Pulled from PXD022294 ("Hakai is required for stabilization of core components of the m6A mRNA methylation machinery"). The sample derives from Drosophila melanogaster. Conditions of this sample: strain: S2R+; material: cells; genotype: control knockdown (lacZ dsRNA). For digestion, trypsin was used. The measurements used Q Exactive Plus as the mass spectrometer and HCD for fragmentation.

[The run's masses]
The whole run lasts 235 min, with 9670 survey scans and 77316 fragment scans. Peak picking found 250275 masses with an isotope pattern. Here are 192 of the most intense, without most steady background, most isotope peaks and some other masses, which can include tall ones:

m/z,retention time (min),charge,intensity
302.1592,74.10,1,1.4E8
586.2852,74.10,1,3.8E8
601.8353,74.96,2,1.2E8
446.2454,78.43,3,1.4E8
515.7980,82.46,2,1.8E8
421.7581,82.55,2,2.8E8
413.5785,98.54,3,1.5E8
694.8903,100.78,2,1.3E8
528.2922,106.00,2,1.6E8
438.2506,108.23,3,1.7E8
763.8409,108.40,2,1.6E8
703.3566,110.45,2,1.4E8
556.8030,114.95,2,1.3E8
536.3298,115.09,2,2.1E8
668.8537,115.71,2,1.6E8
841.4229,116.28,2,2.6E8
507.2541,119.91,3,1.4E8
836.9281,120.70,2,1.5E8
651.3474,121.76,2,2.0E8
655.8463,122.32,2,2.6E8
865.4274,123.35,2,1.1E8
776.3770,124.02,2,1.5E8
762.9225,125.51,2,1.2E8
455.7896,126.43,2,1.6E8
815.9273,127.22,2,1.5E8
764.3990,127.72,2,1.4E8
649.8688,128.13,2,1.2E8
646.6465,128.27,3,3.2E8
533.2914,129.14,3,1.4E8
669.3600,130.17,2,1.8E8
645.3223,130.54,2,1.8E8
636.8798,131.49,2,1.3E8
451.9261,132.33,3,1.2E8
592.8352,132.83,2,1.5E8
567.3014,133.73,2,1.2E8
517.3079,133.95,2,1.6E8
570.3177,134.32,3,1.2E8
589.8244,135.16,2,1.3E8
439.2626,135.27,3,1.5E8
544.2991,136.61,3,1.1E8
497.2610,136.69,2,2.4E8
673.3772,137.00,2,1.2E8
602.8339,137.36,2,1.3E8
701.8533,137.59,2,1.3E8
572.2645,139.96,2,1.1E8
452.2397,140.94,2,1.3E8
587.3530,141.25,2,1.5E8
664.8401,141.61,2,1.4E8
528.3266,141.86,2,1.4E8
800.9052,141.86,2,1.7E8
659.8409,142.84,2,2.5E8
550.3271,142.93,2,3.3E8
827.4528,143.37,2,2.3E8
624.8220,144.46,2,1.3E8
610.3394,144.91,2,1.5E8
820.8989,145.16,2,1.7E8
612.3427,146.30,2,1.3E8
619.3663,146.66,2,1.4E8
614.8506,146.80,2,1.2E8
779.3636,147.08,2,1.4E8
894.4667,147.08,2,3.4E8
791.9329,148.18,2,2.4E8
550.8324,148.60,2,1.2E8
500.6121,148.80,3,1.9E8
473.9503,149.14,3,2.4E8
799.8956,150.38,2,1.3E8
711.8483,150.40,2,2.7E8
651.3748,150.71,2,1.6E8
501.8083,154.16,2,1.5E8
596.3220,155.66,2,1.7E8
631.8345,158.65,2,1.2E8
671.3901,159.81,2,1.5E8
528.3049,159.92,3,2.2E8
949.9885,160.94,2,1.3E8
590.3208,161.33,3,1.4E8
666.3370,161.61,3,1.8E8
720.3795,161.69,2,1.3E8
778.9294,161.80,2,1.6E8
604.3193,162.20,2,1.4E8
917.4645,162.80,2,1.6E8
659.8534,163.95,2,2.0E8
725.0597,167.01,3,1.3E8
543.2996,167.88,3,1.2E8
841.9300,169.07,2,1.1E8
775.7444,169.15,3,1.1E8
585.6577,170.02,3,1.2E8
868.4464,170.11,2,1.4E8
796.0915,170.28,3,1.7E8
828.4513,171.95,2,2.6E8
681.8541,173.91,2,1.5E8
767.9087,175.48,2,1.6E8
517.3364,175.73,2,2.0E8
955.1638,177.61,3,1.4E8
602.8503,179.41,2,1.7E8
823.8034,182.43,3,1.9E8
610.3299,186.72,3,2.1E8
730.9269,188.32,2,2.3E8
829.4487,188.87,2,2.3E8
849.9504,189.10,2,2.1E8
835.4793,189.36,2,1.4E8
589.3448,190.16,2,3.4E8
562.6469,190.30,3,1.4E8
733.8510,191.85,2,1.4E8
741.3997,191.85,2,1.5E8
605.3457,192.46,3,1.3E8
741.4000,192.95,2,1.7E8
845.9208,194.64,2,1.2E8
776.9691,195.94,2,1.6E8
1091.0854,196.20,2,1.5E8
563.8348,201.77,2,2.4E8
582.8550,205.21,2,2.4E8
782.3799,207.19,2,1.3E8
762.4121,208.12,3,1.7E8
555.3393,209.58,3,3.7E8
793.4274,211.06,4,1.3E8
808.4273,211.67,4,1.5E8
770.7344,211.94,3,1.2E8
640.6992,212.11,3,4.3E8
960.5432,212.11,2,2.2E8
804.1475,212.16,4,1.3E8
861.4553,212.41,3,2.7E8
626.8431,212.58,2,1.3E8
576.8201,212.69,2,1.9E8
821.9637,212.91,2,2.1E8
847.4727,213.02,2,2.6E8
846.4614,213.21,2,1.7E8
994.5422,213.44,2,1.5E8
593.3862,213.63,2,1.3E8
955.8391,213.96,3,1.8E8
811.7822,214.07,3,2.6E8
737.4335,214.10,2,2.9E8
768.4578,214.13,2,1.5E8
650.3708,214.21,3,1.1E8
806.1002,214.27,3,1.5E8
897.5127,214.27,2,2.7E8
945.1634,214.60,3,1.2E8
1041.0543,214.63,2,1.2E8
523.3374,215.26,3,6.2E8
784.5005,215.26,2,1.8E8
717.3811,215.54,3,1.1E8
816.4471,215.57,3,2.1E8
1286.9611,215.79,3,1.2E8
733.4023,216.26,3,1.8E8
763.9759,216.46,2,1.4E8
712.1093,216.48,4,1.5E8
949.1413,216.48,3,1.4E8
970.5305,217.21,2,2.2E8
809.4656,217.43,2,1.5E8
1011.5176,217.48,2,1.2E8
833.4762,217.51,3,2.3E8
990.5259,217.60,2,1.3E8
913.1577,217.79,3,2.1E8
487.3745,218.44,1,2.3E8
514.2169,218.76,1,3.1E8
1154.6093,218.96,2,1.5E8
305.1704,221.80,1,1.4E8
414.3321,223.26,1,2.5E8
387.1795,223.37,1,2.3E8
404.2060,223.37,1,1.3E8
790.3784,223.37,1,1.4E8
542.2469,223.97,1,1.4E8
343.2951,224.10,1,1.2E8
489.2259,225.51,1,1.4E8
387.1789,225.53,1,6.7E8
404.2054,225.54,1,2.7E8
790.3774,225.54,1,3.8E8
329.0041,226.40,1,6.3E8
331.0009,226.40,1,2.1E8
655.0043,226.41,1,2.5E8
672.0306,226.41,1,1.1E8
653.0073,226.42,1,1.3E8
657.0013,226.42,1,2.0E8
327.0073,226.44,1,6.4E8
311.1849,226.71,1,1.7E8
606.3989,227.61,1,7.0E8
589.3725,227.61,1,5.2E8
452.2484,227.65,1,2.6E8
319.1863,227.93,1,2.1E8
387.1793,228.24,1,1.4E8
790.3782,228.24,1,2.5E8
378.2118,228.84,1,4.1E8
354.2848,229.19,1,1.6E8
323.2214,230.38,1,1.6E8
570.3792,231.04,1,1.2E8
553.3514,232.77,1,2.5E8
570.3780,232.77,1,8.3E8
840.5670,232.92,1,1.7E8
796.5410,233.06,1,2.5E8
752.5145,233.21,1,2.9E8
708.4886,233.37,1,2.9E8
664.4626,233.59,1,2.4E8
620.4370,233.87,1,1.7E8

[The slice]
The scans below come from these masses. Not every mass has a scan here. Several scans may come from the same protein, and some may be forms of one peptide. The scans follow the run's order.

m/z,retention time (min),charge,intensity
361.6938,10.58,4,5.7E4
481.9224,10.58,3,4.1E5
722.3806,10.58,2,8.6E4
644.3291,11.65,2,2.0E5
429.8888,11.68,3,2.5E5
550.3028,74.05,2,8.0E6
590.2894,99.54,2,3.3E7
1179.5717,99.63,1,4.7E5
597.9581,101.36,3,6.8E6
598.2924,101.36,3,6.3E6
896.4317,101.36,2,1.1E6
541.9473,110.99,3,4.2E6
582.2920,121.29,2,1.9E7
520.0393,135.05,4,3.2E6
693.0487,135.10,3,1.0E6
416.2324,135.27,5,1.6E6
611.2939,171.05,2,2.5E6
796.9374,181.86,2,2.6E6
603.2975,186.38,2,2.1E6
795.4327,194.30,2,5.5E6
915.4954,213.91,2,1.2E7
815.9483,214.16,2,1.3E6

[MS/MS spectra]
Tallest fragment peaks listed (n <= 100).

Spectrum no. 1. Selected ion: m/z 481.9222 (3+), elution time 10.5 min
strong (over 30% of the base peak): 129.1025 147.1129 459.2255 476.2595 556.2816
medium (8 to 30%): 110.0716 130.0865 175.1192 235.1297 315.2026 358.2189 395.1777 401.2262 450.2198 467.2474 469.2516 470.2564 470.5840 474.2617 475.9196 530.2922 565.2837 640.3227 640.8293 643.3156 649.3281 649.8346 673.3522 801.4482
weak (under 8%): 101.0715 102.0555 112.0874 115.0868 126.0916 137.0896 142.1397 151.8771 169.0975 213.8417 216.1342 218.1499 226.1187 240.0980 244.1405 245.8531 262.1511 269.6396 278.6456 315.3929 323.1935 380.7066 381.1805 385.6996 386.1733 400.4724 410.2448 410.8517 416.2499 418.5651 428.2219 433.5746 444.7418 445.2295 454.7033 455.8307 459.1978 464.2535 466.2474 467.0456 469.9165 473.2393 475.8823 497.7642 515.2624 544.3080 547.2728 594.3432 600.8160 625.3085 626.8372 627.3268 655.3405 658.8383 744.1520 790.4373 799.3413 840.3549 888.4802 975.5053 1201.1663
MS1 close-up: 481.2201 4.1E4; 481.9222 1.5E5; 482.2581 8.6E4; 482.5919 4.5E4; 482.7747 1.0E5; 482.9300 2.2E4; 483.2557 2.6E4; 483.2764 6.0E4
Top hit: RSPQSSKEQTPAK - very high, 99%
Protein: Bifunctional glutamate/proline--tRNA ligase (GluProRS, P28668)
Marked peaks: 101.0715 -> imm(Q) | 102.0555 -> imm(E) | 112.0874 -> imm(R-NH3) | 129.1025 -> y1-H2O | 130.0865 -> y1-NH3 | 147.1129 -> y1 | 218.1499 -> y2 | 235.1297 -> b4++ | 244.1405 -> b2 | 269.6396 -> b5-H2O++ | 278.6456 -> b5++ | 315.2026 -> y3 | 401.2262 -> y7++ | 416.2499 -> y4 | 444.7418 -> y8++ | 469.2516 -> b4 | 475.9196 -> prec-H2O+++ | 544.3080 -> y5 | 556.2816 -> b5 | 565.2837 -> b10++ | 600.8160 -> y11++ | 625.3085 -> b6-H2O | 640.3227 -> b12-H2O++ | 643.3156 -> b6 | 649.3281 -> b12++ | 649.8346 -> b12++ isotope | 655.3405 -> y6-H2O | 673.3522 -> y6 | 801.4482 -> y7 | 888.4802 -> y8 | 975.5053 -> y9

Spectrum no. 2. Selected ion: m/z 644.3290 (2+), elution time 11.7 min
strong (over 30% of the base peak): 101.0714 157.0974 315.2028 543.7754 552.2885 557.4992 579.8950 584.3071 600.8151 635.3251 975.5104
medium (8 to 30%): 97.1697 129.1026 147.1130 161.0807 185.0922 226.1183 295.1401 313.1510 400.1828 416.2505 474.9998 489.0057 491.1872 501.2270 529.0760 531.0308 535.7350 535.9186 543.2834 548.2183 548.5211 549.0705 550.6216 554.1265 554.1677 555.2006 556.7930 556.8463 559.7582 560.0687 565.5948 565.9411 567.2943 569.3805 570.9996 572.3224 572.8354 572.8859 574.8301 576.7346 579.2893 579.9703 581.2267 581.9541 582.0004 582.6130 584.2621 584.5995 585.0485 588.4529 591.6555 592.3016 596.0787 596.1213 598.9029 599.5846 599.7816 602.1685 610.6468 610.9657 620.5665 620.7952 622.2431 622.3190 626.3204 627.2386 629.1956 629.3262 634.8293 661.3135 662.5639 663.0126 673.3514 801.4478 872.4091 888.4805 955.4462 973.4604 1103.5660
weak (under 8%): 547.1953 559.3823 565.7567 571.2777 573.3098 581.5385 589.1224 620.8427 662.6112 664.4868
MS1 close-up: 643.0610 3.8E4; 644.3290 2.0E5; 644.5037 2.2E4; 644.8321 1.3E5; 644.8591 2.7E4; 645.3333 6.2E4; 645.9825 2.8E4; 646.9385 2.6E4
Relative to scan 1, this peptide measures about 156.10 Da lighter. Recurring here: that scan's y1, y3, y4, y6, y7, y8, y9 and y11++. Moved by the same mass, divided by the ion's charge: that scan's b4 to 313.1510 (b3 here), b5 to 400.1828 (b4 here), b12++ to 571.2777 (b11++ here).
Top hit: SPQSSKEQTPAK - very high, 99%
Protein: Bifunctional glutamate/proline--tRNA ligase (GluProRS, P28668)
Marked peaks: 101.0714 -> imm(Q) | 129.1026 -> y1-H2O | 147.1130 -> y1 | 157.0974 -> a2 | 185.0922 -> b2 | 295.1401 -> b3-H2O | 313.1510 -> b3 | 315.2028 -> y3 | 400.1828 -> b4 | 416.2505 -> y4 | 543.2834 -> y10-H2O++ | 543.7754 -> y10-NH3++ | 552.2885 -> y10++ | 571.2777 -> b11++ | 592.3016 -> y11-NH3++ | 600.8151 -> y11++ | 635.3251 -> prec-H2O++ | 673.3514 -> y6 | 801.4478 -> y7 | 872.4091 -> b8 | 888.4805 -> y8 | 955.4462 -> b9-H2O | 973.4604 -> b9 | 975.5104 -> y9 | 1103.5660 -> y10

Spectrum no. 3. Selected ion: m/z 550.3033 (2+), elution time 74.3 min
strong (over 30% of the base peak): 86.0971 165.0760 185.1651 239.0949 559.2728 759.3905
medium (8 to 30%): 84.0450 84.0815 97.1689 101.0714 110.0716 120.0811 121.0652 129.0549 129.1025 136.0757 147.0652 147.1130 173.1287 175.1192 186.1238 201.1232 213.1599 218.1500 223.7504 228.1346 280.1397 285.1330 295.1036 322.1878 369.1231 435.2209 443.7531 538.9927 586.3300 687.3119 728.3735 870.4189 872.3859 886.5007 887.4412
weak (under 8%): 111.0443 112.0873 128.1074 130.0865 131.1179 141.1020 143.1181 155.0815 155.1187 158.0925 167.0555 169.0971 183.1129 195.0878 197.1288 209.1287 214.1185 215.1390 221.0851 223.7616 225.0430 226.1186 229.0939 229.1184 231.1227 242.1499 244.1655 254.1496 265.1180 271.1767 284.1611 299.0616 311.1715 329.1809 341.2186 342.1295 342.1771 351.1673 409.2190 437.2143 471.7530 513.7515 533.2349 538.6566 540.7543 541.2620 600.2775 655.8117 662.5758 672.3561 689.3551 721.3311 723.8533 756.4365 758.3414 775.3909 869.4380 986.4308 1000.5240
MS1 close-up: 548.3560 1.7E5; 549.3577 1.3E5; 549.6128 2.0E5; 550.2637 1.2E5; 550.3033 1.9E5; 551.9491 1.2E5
Top hit: VLQSLPEDAK - very high, 99%
Protein: Bifunctional glutamate/proline--tRNA ligase (GluProRS, P28668)
Marked peaks: 84.0450 -> imm(E-H2O) | 84.0815 -> imm(K-NH3) | 86.0971 -> imm(L/I) | 101.0714 -> imm(Q) | 129.1025 -> y1-H2O | 130.0865 -> y1-NH3 | 147.1130 -> y1 | 185.1651 -> a2 | 201.1232 -> y2-NH3 | 213.1599 -> b2 | 218.1500 -> y2 | 280.1397 -> y5++ | 311.1715 -> int. LQS-H2O | 329.1809 -> int. LQS | 341.2186 -> b3 | 342.1295 -> int. PED | 435.2209 -> y8-H2O++ | 541.2620 -> y5-H2O | 559.2728 -> y5 | 672.3561 -> y6 | 759.3905 -> y7 | 869.4380 -> y8-H2O | 870.4189 -> y8-NH3 | 887.4412 -> y8 | 1000.5240 -> y9

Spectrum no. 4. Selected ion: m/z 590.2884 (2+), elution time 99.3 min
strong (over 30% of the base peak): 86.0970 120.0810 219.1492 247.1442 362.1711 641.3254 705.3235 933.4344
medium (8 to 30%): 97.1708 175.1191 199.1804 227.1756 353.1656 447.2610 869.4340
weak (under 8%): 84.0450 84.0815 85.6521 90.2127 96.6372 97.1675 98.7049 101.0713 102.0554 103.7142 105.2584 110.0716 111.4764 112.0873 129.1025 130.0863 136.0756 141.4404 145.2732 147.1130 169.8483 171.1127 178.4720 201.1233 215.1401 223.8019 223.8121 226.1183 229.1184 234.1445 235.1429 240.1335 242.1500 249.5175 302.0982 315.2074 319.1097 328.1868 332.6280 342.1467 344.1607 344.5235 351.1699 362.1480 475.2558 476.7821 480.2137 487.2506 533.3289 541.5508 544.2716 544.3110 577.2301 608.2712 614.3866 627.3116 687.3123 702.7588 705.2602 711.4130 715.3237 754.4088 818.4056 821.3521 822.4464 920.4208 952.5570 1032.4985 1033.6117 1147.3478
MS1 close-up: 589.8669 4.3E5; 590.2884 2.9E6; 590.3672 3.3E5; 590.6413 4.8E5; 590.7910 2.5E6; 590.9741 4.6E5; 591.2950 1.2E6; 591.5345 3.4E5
Top hit: FVDLPGAEM(+15.99)GK - very high, 99%
Protein: Bifunctional glutamate/proline--tRNA ligase (GluProRS, P28668)
Marked peaks: 84.0450 -> imm(E-H2O) | 84.0815 -> imm(K-NH3) | 86.0970 -> imm(L/I) | 102.0554 -> imm(E) | 120.0810 -> imm(F) | 129.1025 -> y1-H2O | 130.0863 -> y1-NH3 | 147.1130 -> y1 | 201.1233 -> int. DL-CO | 219.1492 -> a2 | 226.1183 -> int. PGA | 229.1184 -> int. DL | 247.1442 -> b2 | 328.1868 -> int. VDL | 344.1607 -> b3-H2O | 351.1699 -> y3 | 353.1656 -> y7++ | 362.1711 -> b3 | 447.2610 -> a4 | 475.2558 -> b4 | 480.2137 -> y4 | 487.2506 -> y5-CH4SO | 544.2716 -> y6-CH4SO | 608.2712 -> y6 | 641.3254 -> y7-CH4SO | 687.3123 -> y7-H2O | 705.3235 -> y7 | 754.4088 -> y8-CH4SO | 818.4056 -> y8 | 869.4340 -> y9-CH4SO | 933.4344 -> y9 | 1032.4985 -> y10

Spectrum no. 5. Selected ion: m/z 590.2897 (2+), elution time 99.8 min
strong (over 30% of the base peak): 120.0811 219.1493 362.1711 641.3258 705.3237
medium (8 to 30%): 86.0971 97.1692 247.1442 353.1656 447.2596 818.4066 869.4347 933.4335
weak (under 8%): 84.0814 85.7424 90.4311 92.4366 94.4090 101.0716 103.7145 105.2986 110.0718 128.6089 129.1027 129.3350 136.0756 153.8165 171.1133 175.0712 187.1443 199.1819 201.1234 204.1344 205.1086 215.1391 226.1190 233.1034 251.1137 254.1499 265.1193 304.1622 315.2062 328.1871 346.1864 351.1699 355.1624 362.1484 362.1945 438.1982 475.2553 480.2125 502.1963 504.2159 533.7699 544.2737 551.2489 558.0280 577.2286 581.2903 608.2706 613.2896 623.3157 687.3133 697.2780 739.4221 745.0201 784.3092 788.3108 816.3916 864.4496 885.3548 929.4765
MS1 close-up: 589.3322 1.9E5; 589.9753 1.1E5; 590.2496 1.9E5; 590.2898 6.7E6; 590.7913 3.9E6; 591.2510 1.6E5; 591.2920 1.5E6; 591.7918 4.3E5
The same precursor as scan 4 and at about the same time. Recurring here: that scan's b4, y3, y4, y6, y7, y7++, y8 and y9.
Top hit: FVDLPGAEM(+15.99)GK - very high, 99%
Protein: Bifunctional glutamate/proline--tRNA ligase (GluProRS, P28668)
Marked peaks: 84.0814 -> imm(K-NH3) | 86.0971 -> imm(L/I) | 120.0811 -> imm(F) | 129.1027 -> y1-H2O | 204.1344 -> y2 | 219.1493 -> a2 | 226.1190 -> int. PGA | 247.1442 -> b2 | 328.1871 -> int. VDL | 351.1699 -> y3 | 353.1656 -> y7++ | 355.1624 -> int. PGAE | 362.1711 -> b3 | 447.2596 -> a4 | 475.2553 -> b4 | 480.2125 -> y4 | 502.1963 -> int. PGAEM(+15.99) | 544.2737 -> y6-CH4SO | 551.2489 -> y5 | 581.2903 -> prec-H2O++ | 608.2706 -> y6 | 641.3258 -> y7-CH4SO | 687.3133 -> y7-H2O | 705.3237 -> y7 | 818.4066 -> y8 | 869.4347 -> y9-CH4SO | 933.4335 -> y9

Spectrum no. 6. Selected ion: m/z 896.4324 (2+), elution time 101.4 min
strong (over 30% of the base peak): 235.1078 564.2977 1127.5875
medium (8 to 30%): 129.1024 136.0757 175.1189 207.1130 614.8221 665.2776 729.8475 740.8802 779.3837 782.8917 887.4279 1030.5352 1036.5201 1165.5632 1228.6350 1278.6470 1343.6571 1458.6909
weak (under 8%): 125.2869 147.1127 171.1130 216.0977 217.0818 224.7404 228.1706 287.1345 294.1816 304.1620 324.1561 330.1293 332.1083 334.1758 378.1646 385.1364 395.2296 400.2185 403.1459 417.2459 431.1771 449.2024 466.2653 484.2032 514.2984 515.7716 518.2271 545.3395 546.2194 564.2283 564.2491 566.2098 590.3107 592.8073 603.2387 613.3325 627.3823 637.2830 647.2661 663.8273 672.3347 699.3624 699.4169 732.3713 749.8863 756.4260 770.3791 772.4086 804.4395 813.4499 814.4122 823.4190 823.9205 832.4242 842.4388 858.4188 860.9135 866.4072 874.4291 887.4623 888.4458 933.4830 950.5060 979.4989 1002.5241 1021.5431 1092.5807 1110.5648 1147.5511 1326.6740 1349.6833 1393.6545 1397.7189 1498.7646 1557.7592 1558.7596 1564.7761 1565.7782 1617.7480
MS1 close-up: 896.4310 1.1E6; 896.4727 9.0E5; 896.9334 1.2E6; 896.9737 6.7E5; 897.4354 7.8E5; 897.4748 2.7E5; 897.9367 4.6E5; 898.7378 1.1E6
Top hit: AYVDDTPPEQMKLER - very high, 99%
Protein: Bifunctional glutamate/proline--tRNA ligase (GluProRS, P28668)
Marked peaks: 136.0757 -> imm(Y) | 175.1189 -> y1 | 207.1130 -> a2 | 217.0818 -> int. DT | 235.1078 -> b2 | 287.1345 -> y2-NH3 | 304.1620 -> y2 | 324.1561 -> int. PPE | 330.1293 -> int. VDD | 332.1083 -> int. DDT | 334.1758 -> b3 | 378.1646 -> int. YVD | 400.2185 -> y3-NH3 | 417.2459 -> y3 | 431.1771 -> int. VDDT | 449.2024 -> b4 | 515.7716 -> y8++ | 545.3395 -> y4 | 546.2194 -> b5-H2O | 564.2283 -> b5 | 564.2977 -> y9++ | 614.8221 -> y10++ | 637.2830 -> a6 | 647.2661 -> b6-H2O | 663.8273 -> y11-NH3++ | 665.2776 -> b6 | 672.3347 -> y11++ | 729.8475 -> y12++ | 770.3791 -> y13-H2O++ | 779.3837 -> y13++ | 804.4395 -> y6 | 860.9135 -> y14++ | 887.4279 -> prec-H2O++ | 933.4830 -> y7 | 1030.5352 -> y8 | 1110.5648 -> y9-NH3 | 1127.5875 -> y9 | 1228.6350 -> y10 | 1343.6571 -> y11 | 1458.6909 -> y12 | 1557.7592 -> y13 | 1558.7596 -> y13 isotope | 1617.7480 -> b14

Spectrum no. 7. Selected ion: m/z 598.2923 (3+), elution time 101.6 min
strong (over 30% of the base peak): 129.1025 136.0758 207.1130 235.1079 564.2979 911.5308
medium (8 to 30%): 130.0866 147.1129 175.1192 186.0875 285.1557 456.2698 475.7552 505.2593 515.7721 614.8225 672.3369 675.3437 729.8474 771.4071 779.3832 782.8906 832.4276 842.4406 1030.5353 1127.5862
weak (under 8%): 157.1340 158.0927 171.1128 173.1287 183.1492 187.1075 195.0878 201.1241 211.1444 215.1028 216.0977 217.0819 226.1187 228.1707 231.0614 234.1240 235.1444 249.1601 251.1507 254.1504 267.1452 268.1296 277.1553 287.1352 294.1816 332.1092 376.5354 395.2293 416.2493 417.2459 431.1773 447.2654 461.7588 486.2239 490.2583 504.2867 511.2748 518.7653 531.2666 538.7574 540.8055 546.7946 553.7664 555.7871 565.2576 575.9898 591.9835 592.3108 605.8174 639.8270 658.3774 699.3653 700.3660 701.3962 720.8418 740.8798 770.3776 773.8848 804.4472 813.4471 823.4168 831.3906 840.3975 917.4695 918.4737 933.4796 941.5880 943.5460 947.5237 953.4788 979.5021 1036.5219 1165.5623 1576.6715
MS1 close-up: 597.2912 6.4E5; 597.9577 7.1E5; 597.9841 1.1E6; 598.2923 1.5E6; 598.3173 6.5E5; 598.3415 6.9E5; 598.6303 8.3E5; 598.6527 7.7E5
Top hit: AYVDDTPPEQMKLER isolated at M+1 - very high, 99%
Protein: Bifunctional glutamate/proline--tRNA ligase (GluProRS, P28668)
Marked peaks: 136.0758 -> imm(Y) | 158.0927 -> y1-NH3 | 175.1192 -> y1 | 207.1130 -> a2 | 235.1079 -> b2 | 287.1352 -> y2-NH3 | 332.1092 -> int. DDT | 417.2459 -> y3 | 431.1773 -> int. VDDT | 515.7721 -> y8++ | 555.7871 -> y9-NH3++ | 564.2979 -> y9++ | 605.8174 -> y10-H2O++ | 614.8225 -> y10++ | 658.3774 -> y5-H2O | 672.3369 -> y11++ | 720.8418 -> y12-H2O++ | 729.8474 -> y12++ | 770.3776 -> y13-H2O++ | 779.3832 -> y13++ | 804.4472 -> y6 | 933.4796 -> y7 | 1030.5353 -> y8 | 1127.5862 -> y9

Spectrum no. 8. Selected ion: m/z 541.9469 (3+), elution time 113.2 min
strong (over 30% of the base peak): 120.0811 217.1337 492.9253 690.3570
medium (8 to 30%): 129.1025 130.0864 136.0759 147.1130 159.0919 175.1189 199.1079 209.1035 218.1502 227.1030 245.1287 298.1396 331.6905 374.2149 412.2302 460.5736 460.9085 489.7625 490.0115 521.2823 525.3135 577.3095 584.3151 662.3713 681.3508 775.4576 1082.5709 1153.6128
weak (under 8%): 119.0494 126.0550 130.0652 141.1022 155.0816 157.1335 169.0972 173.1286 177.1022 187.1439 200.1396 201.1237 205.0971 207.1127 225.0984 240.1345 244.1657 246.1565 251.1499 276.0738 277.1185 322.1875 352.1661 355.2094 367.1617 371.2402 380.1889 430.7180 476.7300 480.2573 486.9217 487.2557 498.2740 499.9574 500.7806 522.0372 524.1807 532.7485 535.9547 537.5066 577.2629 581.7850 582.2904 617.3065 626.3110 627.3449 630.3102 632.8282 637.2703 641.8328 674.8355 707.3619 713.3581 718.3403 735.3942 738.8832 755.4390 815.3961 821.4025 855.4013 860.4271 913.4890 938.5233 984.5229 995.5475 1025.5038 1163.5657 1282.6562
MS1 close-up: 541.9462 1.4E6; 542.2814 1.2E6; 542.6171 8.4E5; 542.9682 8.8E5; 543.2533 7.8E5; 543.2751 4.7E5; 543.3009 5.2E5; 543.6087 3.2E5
Top hit: FPPEASGYLHIGHAK - very high, 99%
Protein: Bifunctional glutamate/proline--tRNA ligase (GluProRS, P28668)
Marked peaks: 120.0811 -> imm(F) | 129.1025 -> y1-H2O | 130.0864 -> y1-NH3 | 136.0759 -> imm(Y) | 147.1130 -> y1 | 199.1079 -> int. PE-CO | 200.1396 -> y2-H2O | 201.1237 -> y2-NH3 | 209.1035 -> int. HA | 217.1337 -> a2 | 218.1502 -> y2 | 227.1030 -> int. PE | 245.1287 -> b2 | 251.1499 -> int. LH | 298.1396 -> int. PEA | 331.6905 -> y6++ | 355.2094 -> y3 | 412.2302 -> y4 | 460.5736 -> y13+++ | 460.9085 -> y13+++ isotope | 489.7625 -> y9-NH3++ | 492.9253 -> y14+++ | 498.2740 -> y9++ | 525.3135 -> y5 | 577.3095 -> y11++ | 626.3110 -> b12-H2O++ | 632.8282 -> y12-H2O++ | 641.8328 -> y12++ | 662.3713 -> y6 | 681.3508 -> y13-H2O++ | 690.3570 -> y13++ | 738.8832 -> y14++ | 775.4576 -> y7 | 938.5233 -> y8 | 995.5475 -> y9 | 1082.5709 -> y10 | 1153.6128 -> y11 | 1282.6562 -> y12

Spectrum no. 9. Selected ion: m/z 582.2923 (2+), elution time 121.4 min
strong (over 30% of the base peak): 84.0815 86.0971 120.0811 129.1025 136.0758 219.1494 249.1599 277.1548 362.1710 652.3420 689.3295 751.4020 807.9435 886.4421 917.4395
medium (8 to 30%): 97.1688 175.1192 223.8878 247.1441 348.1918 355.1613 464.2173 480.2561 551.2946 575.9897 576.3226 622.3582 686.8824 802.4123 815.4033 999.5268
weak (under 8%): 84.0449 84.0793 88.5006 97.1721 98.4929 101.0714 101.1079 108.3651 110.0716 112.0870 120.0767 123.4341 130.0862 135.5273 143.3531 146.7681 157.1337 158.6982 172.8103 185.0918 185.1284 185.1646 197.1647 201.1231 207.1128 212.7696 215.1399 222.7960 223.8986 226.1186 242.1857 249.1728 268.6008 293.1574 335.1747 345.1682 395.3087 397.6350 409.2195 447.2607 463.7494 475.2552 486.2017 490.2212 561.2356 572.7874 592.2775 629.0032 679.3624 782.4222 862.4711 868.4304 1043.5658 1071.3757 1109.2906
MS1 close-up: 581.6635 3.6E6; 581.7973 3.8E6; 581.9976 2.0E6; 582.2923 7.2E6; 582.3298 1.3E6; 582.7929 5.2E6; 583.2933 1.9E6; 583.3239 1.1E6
Against scan 4, this peptide measures about 15.99 Da lighter. Recurring here: scan 4's b2, b3 and b4. Shifted by that mass, divided by the ion's charge: scan 4's y3 to 335.1747, y4 to 464.2173, y6 to 592.2775, y7 to 689.3295, y7++ to 345.1682.
Top hit: FVDLPGAEMGK - very high, 99%
Protein: Bifunctional glutamate/proline--tRNA ligase (GluProRS, P28668)
Marked peaks: 84.0449 -> imm(E-H2O) | 84.0815 -> imm(K-NH3) | 86.0971 -> imm(L/I) | 101.1079 -> imm(K) | 120.0811 -> imm(F) | 129.1025 -> y1-H2O | 130.0862 -> y1-NH3 | 219.1494 -> a2 | 226.1186 -> int. PGA | 247.1441 -> b2 | 335.1747 -> y3 | 345.1682 -> y7++ | 355.1613 -> int. PGAE | 362.1710 -> b3 | 447.2607 -> a4 | 464.2173 -> y4 | 475.2552 -> b4 | 486.2017 -> int. PGAEM | 592.2775 -> y6 | 689.3295 -> y7 | 802.4123 -> y8 | 917.4395 -> y9

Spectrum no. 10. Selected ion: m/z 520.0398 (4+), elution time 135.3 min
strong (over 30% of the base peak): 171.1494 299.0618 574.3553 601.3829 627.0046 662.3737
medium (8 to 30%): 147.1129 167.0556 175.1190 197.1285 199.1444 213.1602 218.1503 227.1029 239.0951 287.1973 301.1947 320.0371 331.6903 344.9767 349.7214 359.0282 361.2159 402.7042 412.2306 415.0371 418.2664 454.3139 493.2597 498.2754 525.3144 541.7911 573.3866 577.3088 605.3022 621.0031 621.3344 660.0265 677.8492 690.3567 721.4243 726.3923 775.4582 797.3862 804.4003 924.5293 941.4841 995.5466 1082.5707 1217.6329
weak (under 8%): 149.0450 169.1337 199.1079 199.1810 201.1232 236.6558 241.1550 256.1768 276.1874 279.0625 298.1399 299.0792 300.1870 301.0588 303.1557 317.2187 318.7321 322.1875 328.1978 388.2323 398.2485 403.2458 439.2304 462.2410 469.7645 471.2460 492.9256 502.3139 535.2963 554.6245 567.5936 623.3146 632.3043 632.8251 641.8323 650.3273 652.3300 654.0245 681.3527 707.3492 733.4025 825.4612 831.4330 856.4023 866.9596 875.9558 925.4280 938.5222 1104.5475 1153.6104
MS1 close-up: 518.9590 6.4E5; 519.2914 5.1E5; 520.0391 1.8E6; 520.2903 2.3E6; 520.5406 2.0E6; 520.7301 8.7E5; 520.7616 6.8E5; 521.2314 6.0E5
Against scan 8, this peptide measures about 453.31 Da heavier. The peaks in common include scan 8's y9, y9++, y10, y11, y11++, y12++, y13++ and y14+++.
Top hit: VVVRFPPEASGYLHIGHAK - very high, 99%
Protein: Bifunctional glutamate/proline--tRNA ligase (GluProRS, P28668)
Marked peaks: 147.1129 -> y1 | 171.1494 -> a2 | 199.1079 -> int. PE-CO | 199.1444 -> b2 | 201.1232 -> y2-NH3 | 218.1503 -> y2 | 227.1029 -> int. PE | 256.1768 -> int. VR | 298.1399 -> int. PEA | 301.1947 -> b5++ | 331.6903 -> y6++ | 349.7214 -> b6++ | 388.2323 -> y7++ | 398.2485 -> b7++ | 403.2458 -> int. VRF | 412.2306 -> y4 | 454.3139 -> b4 | 469.7645 -> y8++ | 492.9256 -> y14+++ | 493.2597 -> y14+++ isotope | 498.2754 -> y9++ | 502.3139 -> int. VVRF | 525.3144 -> y5 | 541.7911 -> y10++ | 573.3866 -> a5 | 577.3088 -> y11++ | 601.3829 -> b5 | 627.0046 -> y17+++ | 632.8251 -> y12-H2O++ | 641.8323 -> y12++ | 660.0265 -> y18+++ | 662.3737 -> y6 | 681.3527 -> y13-H2O++ | 690.3567 -> y13++ | 775.4582 -> y7 | 924.5293 -> b8 | 938.5222 -> y8 | 995.5466 -> y9 | 1082.5707 -> y10 | 1153.6104 -> y11

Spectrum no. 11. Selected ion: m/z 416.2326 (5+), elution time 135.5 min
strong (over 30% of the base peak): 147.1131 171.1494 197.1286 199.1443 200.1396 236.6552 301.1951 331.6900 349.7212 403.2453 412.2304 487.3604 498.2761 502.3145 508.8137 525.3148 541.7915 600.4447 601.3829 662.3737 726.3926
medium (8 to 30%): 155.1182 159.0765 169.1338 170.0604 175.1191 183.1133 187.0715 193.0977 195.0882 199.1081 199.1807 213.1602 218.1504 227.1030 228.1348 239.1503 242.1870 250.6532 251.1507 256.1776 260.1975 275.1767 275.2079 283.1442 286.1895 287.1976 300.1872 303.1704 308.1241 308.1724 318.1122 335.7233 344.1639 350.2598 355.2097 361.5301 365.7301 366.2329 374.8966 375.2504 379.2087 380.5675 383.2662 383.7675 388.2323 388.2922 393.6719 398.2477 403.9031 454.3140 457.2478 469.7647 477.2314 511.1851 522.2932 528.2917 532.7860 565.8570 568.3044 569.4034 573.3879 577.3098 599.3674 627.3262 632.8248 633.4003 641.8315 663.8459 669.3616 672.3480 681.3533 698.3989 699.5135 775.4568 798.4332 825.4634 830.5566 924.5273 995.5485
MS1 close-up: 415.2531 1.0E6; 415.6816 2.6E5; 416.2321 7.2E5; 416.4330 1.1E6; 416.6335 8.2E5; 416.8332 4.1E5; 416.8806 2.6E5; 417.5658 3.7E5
Same neutral mass as scan 10, at another charge and at about the same time. The peaks in common include that scan's y6++, y7, y7++, y8++, y9++, y10++, y11++ and y12++.
Top hit: VVVRFPPEASGYLHIGHAK - very high, 99%
Protein: Bifunctional glutamate/proline--tRNA ligase (GluProRS, P28668)
Marked peaks: 147.1131 -> y1 | 159.0765 -> int. AS | 171.1494 -> a2 | 195.0882 -> int. GH | 199.1081 -> int. PE-CO | 199.1443 -> b2 | 200.1396 -> y2-H2O | 218.1504 -> y2 | 227.1030 -> int. PE | 251.1507 -> int. LH | 256.1776 -> int. VR | 301.1951 -> b5++ | 308.1241 -> int. SGY | 308.1724 -> int. HIG | 331.6900 -> y6++ | 349.7212 -> b6++ | 355.2097 -> y3 | 361.5301 -> y10+++ | 379.2087 -> int. IGHA | 388.2323 -> y7++ | 398.2477 -> b7++ | 403.2453 -> int. VRF | 412.2304 -> y4 | 454.3140 -> b4 | 469.7647 -> y8++ | 498.2761 -> y9++ | 502.3145 -> int. VVRF | 525.3148 -> y5 | 532.7860 -> y10-H2O++ | 541.7915 -> y10++ | 568.3044 -> y11-H2O++ | 573.3879 -> a5 | 577.3098 -> y11++ | 601.3829 -> b5 | 632.8248 -> y12-H2O++ | 641.8315 -> y12++ | 662.3737 -> y6 | 681.3533 -> y13-H2O++ | 775.4568 -> y7 | 924.5273 -> b8
Probably mixed in: NIGEMVLVLKK (3+), giving 228.1348 -> b2 | 275.2079 -> y2 | 388.2922 -> y3 | 487.3604 -> y4 | 600.4447 -> y5 | 699.5135 -> y6 | 830.5566 -> y7

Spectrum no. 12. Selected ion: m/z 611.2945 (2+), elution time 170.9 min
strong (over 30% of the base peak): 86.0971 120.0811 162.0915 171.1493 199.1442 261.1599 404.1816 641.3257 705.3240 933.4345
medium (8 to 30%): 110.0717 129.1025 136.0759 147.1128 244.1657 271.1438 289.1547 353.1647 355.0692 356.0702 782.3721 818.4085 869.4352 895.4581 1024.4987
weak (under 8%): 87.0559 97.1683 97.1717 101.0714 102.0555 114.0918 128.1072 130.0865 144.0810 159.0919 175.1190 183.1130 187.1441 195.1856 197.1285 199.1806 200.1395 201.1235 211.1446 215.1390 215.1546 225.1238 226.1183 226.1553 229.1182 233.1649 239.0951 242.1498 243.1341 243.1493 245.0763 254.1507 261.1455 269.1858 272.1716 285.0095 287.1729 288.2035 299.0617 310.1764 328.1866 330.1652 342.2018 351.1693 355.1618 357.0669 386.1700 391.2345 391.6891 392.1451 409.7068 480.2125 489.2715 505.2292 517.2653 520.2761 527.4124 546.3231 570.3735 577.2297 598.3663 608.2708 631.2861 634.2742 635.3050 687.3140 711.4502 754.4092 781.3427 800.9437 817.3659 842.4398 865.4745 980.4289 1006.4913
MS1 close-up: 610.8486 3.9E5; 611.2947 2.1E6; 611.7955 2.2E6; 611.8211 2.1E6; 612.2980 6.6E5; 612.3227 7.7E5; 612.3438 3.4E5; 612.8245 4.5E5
Compared with scan 5, this peptide measures about 42.01 Da heavier. Shared peaks include scan 5's y3, y4, y6, y7, y7++, y8 and y9. Shifted by that mass: scan 5's b2 to 289.1547, b3 to 404.1816, b4 to 517.2653.
Top hit: (+42.01)-FVDLPGAEM(+15.99)GK - moderate, 80%
Protein: Bifunctional glutamate/proline--tRNA ligase (GluProRS, P28668), if the peptide is right
Marked peaks: 86.0971 -> imm(L/I) | 102.0555 -> imm(E) | 120.0811 -> imm(F) | 129.1025 -> y1-H2O | 130.0865 -> y1-NH3 | 147.1128 -> y1 | 162.0915 -> a1 | 201.1235 -> int. DL-CO | 211.1446 -> int. LP | 226.1183 -> int. PGA | 229.1182 -> int. DL | 261.1599 -> a2 | 271.1438 -> b2-H2O | 287.1729 -> y3-CH4SO | 289.1547 -> b2 | 328.1866 -> int. VDL | 351.1693 -> y3 | 353.1647 -> y7++ | 355.1618 -> int. PGAE | 386.1700 -> b3-H2O | 404.1816 -> b3 | 409.7068 -> y8++ | 480.2125 -> y4 | 489.2715 -> a4 | 517.2653 -> b4 | 608.2708 -> y6 | 641.3257 -> y7-CH4SO | 687.3140 -> y7-H2O | 705.3240 -> y7 | 754.4092 -> y8-CH4SO | 818.4085 -> y8 | 869.4352 -> y9-CH4SO | 933.4345 -> y9

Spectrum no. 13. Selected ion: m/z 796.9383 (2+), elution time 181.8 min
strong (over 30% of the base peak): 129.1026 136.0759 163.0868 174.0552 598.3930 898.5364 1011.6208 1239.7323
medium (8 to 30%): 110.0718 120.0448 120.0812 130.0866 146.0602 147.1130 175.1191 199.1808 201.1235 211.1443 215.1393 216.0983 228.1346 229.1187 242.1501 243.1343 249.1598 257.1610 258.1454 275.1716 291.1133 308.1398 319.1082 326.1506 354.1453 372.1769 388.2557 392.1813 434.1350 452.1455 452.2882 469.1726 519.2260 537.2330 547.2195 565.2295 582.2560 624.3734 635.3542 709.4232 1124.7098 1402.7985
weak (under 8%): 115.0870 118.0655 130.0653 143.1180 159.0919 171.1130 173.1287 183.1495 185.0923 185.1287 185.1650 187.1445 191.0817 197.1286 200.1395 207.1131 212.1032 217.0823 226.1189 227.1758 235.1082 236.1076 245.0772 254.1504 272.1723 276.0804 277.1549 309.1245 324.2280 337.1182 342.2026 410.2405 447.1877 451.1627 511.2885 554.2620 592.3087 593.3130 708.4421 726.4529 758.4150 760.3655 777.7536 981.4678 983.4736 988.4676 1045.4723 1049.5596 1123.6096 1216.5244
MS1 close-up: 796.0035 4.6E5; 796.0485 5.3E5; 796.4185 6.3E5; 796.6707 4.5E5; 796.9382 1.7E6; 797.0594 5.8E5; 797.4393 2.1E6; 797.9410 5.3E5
Top hit: W(+3.99)YDLITAQPLIQK - high, 90%
Protein: Bifunctional glutamate/proline--tRNA ligase (GluProRS, P28668)
Marked peaks: 129.1026 -> y1-H2O | 130.0866 -> y1-NH3 | 136.0759 -> imm(Y) | 147.1130 -> y1 | 159.0919 -> imm(W) | 163.0868 -> a1 | 183.1495 -> int. PL-CO | 187.1445 -> int. IT-CO | 197.1286 -> int. IT-H2O | 199.1808 -> int. LI-CO | 201.1235 -> int. DL-CO | 211.1443 -> int. PL | 215.1393 -> int. IT | 226.1189 -> int. QP | 227.1758 -> int. LI | 229.1187 -> int. DL | 242.1501 -> int. IQ | 257.1610 -> y2-H2O | 258.1454 -> y2-NH3 | 275.1716 -> y2 | 324.2280 -> int. PLI | 326.1506 -> a2 | 342.2026 -> int. DLI | 354.1453 -> b2 | 388.2557 -> y3 | 392.1813 -> int. YDL | 410.2405 -> int. AQPL | 451.1627 -> b3-H2O | 452.2882 -> int. QPLI | 469.1726 -> b3 | 554.2620 -> a4 | 582.2560 -> b4 | 598.3930 -> y5 | 709.4232 -> y6-NH3 | 726.4529 -> y6 | 898.5364 -> y8 | 1011.6208 -> y9 | 1124.7098 -> y10 | 1239.7323 -> y11 | 1402.7985 -> y12

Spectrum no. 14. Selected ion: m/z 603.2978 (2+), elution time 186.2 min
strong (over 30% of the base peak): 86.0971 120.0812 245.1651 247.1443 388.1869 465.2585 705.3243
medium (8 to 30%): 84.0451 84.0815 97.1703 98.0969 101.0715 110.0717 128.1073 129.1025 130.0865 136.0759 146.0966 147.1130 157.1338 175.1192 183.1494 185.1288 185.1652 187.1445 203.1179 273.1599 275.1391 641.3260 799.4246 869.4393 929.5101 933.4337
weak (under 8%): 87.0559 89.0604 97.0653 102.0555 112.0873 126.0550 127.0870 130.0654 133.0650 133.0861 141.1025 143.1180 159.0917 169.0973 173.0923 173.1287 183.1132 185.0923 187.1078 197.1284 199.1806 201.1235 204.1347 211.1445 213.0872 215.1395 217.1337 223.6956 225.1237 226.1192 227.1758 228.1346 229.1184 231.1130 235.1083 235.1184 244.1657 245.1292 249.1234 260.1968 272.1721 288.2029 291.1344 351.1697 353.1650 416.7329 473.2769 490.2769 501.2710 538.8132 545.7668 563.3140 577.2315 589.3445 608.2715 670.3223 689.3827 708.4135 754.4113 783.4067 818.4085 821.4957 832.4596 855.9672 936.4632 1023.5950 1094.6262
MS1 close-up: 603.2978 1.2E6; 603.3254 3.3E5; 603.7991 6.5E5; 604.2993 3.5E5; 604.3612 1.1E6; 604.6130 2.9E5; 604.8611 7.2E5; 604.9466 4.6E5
Compared with scan 5, this peptide measures about 26.02 Da heavier. Recurring here: scan 5's y2, y3, y6, y7, y7++, y8 and y9. Moved by the same mass: that scan's b2 to 273.1599, b3 to 388.1869, b4 to 501.2710.
Top hit: (+26.02)-FVDLPGAEM(+15.99)GK - high, 85%
Protein: Bifunctional glutamate/proline--tRNA ligase (GluProRS, P28668)
Marked peaks: 84.0451 -> imm(E-H2O) | 84.0815 -> imm(K-NH3) | 86.0971 -> imm(L/I) | 102.0555 -> imm(E) | 120.0812 -> imm(F) | 129.1025 -> y1-H2O | 130.0865 -> y1-NH3 | 146.0966 -> a1 | 147.1130 -> y1 | 183.1494 -> int. LP-CO | 187.1078 -> y2-NH3 | 201.1235 -> int. DL-CO | 204.1347 -> y2 | 211.1445 -> int. LP | 226.1192 -> int. PGA | 229.1184 -> int. DL | 245.1651 -> a2 | 273.1599 -> b2 | 351.1697 -> y3 | 353.1650 -> y7++ | 388.1869 -> b3 | 473.2769 -> a4 | 501.2710 -> b4 | 608.2715 -> y6 | 641.3260 -> y7-CH4SO | 705.3243 -> y7 | 754.4113 -> y8-CH4SO | 818.4085 -> y8 | 869.4393 -> y9-CH4SO | 933.4337 -> y9

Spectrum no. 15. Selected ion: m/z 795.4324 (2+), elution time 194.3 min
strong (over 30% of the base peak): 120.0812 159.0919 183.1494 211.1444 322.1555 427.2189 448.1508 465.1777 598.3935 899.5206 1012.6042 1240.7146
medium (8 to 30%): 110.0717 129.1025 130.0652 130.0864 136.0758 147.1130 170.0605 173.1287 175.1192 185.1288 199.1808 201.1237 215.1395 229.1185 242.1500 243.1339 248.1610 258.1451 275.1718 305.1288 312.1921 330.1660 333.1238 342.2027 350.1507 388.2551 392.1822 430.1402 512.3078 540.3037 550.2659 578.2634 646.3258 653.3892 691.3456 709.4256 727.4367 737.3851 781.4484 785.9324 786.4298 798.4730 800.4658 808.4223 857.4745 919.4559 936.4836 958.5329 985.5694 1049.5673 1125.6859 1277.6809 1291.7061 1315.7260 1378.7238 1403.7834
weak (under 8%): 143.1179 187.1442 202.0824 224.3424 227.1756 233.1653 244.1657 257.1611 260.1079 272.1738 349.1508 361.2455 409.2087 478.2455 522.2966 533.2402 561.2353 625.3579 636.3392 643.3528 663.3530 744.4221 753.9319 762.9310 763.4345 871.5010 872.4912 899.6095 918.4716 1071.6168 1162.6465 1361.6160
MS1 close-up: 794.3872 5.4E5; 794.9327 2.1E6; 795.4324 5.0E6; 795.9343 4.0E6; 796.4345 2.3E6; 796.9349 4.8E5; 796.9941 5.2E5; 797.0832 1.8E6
Compared with scan 13, the neutral mass is about 3.01 Da lighter. Shared peaks include that scan's y1, y2, y3 and y5.
Top hit: WYDLITAQ(+0.98)PLIQK - very high, 99%
Protein: Bifunctional glutamate/proline--tRNA ligase (GluProRS, P28668)
Marked peaks: 129.1025 -> y1-H2O | 130.0864 -> y1-NH3 | 136.0758 -> imm(Y) | 147.1130 -> y1 | 159.0919 -> imm(W) | 257.1611 -> y2-H2O | 258.1451 -> y2-NH3 | 275.1718 -> y2 | 322.1555 -> a2 | 342.2027 -> int. DLI | 350.1507 -> b2 | 388.2551 -> y3 | 392.1822 -> int. YDL | 465.1777 -> b3 | 550.2659 -> a4 | 578.2634 -> b4 | 598.3935 -> y5 | 663.3530 -> a5 | 691.3456 -> b5 | 727.4367 -> y6 | 781.4484 -> y7-NH3 | 786.4298 -> prec-H2O++ | 798.4730 -> y7 | 899.5206 -> y8 | 1012.6042 -> y9 | 1125.6859 -> y10 | 1240.7146 -> y11 | 1403.7834 -> y12

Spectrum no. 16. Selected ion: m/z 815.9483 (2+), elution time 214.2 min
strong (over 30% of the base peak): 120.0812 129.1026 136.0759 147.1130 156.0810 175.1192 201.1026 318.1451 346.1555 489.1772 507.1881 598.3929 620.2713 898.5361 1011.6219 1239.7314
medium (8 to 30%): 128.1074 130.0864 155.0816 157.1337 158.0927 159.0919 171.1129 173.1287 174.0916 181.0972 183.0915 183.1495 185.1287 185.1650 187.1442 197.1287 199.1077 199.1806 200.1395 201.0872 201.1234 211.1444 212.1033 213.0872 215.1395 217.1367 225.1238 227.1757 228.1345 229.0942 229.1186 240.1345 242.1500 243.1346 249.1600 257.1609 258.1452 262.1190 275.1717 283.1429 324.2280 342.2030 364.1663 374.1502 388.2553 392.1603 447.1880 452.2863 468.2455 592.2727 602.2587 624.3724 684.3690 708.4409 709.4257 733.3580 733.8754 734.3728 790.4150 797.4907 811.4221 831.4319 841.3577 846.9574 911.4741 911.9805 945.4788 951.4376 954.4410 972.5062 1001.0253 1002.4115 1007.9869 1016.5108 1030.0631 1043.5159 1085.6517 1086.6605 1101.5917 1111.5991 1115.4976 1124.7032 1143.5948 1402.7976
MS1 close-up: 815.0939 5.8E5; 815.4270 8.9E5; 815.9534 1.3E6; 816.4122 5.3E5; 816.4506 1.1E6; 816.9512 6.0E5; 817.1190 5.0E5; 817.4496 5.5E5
Against scan 13, this peptide measures about 38.02 Da heavier. Recurring here: that scan's y2, y3, y5, y8, y9, y10, y11 and y12. Shifted by that mass: scan 13's b2 to 392.1603, b3 to 507.1881, b4 to 620.2713.
Top hit: (+42.01)-WYDLITAQPLIQK - high, 90%
Protein: Bifunctional glutamate/proline--tRNA ligase (GluProRS, P28668)
Marked peaks: 129.1026 -> y1-H2O | 130.0864 -> y1-NH3 | 136.0759 -> imm(Y) | 147.1130 -> y1 | 159.0919 -> imm(W) | 183.1495 -> int. PL-CO | 187.1442 -> int. IT-CO | 197.1287 -> int. IT-H2O | 199.1806 -> int. LI-CO | 201.1026 -> a1 | 201.1234 -> int. DL-CO | 211.1444 -> int. PL | 215.1395 -> int. IT | 227.1757 -> int. LI | 229.0942 -> b1 | 229.1186 -> int. DL | 242.1500 -> int. IQ | 257.1609 -> y2-H2O | 258.1452 -> y2-NH3 | 275.1717 -> y2 | 324.2280 -> int. PLI | 342.2030 -> int. DLI | 364.1663 -> a2 | 374.1502 -> b2-H2O | 388.2553 -> y3 | 392.1603 -> b2 | 452.2863 -> int. QPLI | 489.1772 -> b3-H2O | 507.1881 -> b3 | 592.2727 -> a4 | 598.3929 -> y5 | 602.2587 -> b4-H2O | 620.2713 -> b4 | 709.4257 -> y6-NH3 | 733.3580 -> b5 | 797.4907 -> y7 | 898.5361 -> y8 | 1011.6219 -> y9 | 1124.7032 -> y10 | 1239.7314 -> y11 | 1402.7976 -> y12

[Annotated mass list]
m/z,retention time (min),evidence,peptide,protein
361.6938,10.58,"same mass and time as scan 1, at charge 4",RSPQSSKEQTPAK,GluProRS
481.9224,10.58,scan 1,RSPQSSKEQTPAK,GluProRS
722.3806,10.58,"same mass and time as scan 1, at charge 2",RSPQSSKEQTPAK,GluProRS
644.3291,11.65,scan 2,SPQSSKEQTPAK,GluProRS
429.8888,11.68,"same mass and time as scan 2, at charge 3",SPQSSKEQTPAK,GluProRS
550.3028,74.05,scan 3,VLQSLPEDAK,GluProRS
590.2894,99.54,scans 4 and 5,FVDLPGAEM(+15.99)GK,GluProRS
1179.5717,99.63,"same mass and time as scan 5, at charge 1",FVDLPGAEM(+15.99)GK,GluProRS
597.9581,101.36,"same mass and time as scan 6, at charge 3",AYVDDTPPEQMKLER,GluProRS
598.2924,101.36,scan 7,AYVDDTPPEQMKLER isolated at M+1,GluProRS
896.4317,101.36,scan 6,AYVDDTPPEQMKLER,GluProRS
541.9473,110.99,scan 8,FPPEASGYLHIGHAK,GluProRS
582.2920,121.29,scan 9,FVDLPGAEMGK,GluProRS
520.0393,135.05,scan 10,VVVRFPPEASGYLHIGHAK,GluProRS
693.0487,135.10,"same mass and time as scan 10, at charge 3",VVVRFPPEASGYLHIGHAK,GluProRS
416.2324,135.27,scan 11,VVVRFPPEASGYLHIGHAK,GluProRS
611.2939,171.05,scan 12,(+42.01)-FVDLPGAEM(+15.99)GK (uncertain),"GluProRS, if the peptide is right"
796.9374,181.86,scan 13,W(+3.99)YDLITAQPLIQK,GluProRS
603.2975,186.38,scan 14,(+26.02)-FVDLPGAEM(+15.99)GK,GluProRS
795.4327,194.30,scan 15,WYDLITAQ(+0.98)PLIQK,GluProRS
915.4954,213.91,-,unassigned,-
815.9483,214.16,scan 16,(+42.01)-WYDLITAQPLIQK,GluProRS

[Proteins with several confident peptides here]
- Scans 1, 2, 3, 4, 5, 6, 7, 8, 9, 10, 11, 13, 14, 15 and 16: 8 peptides of Bifunctional glutamate/proline--tRNA ligase (GluProRS, P28668). These scans cover residues 146-168, 171-183, 193-222 and 295-309 of its 1714 residues. Scan 12 may belong here too.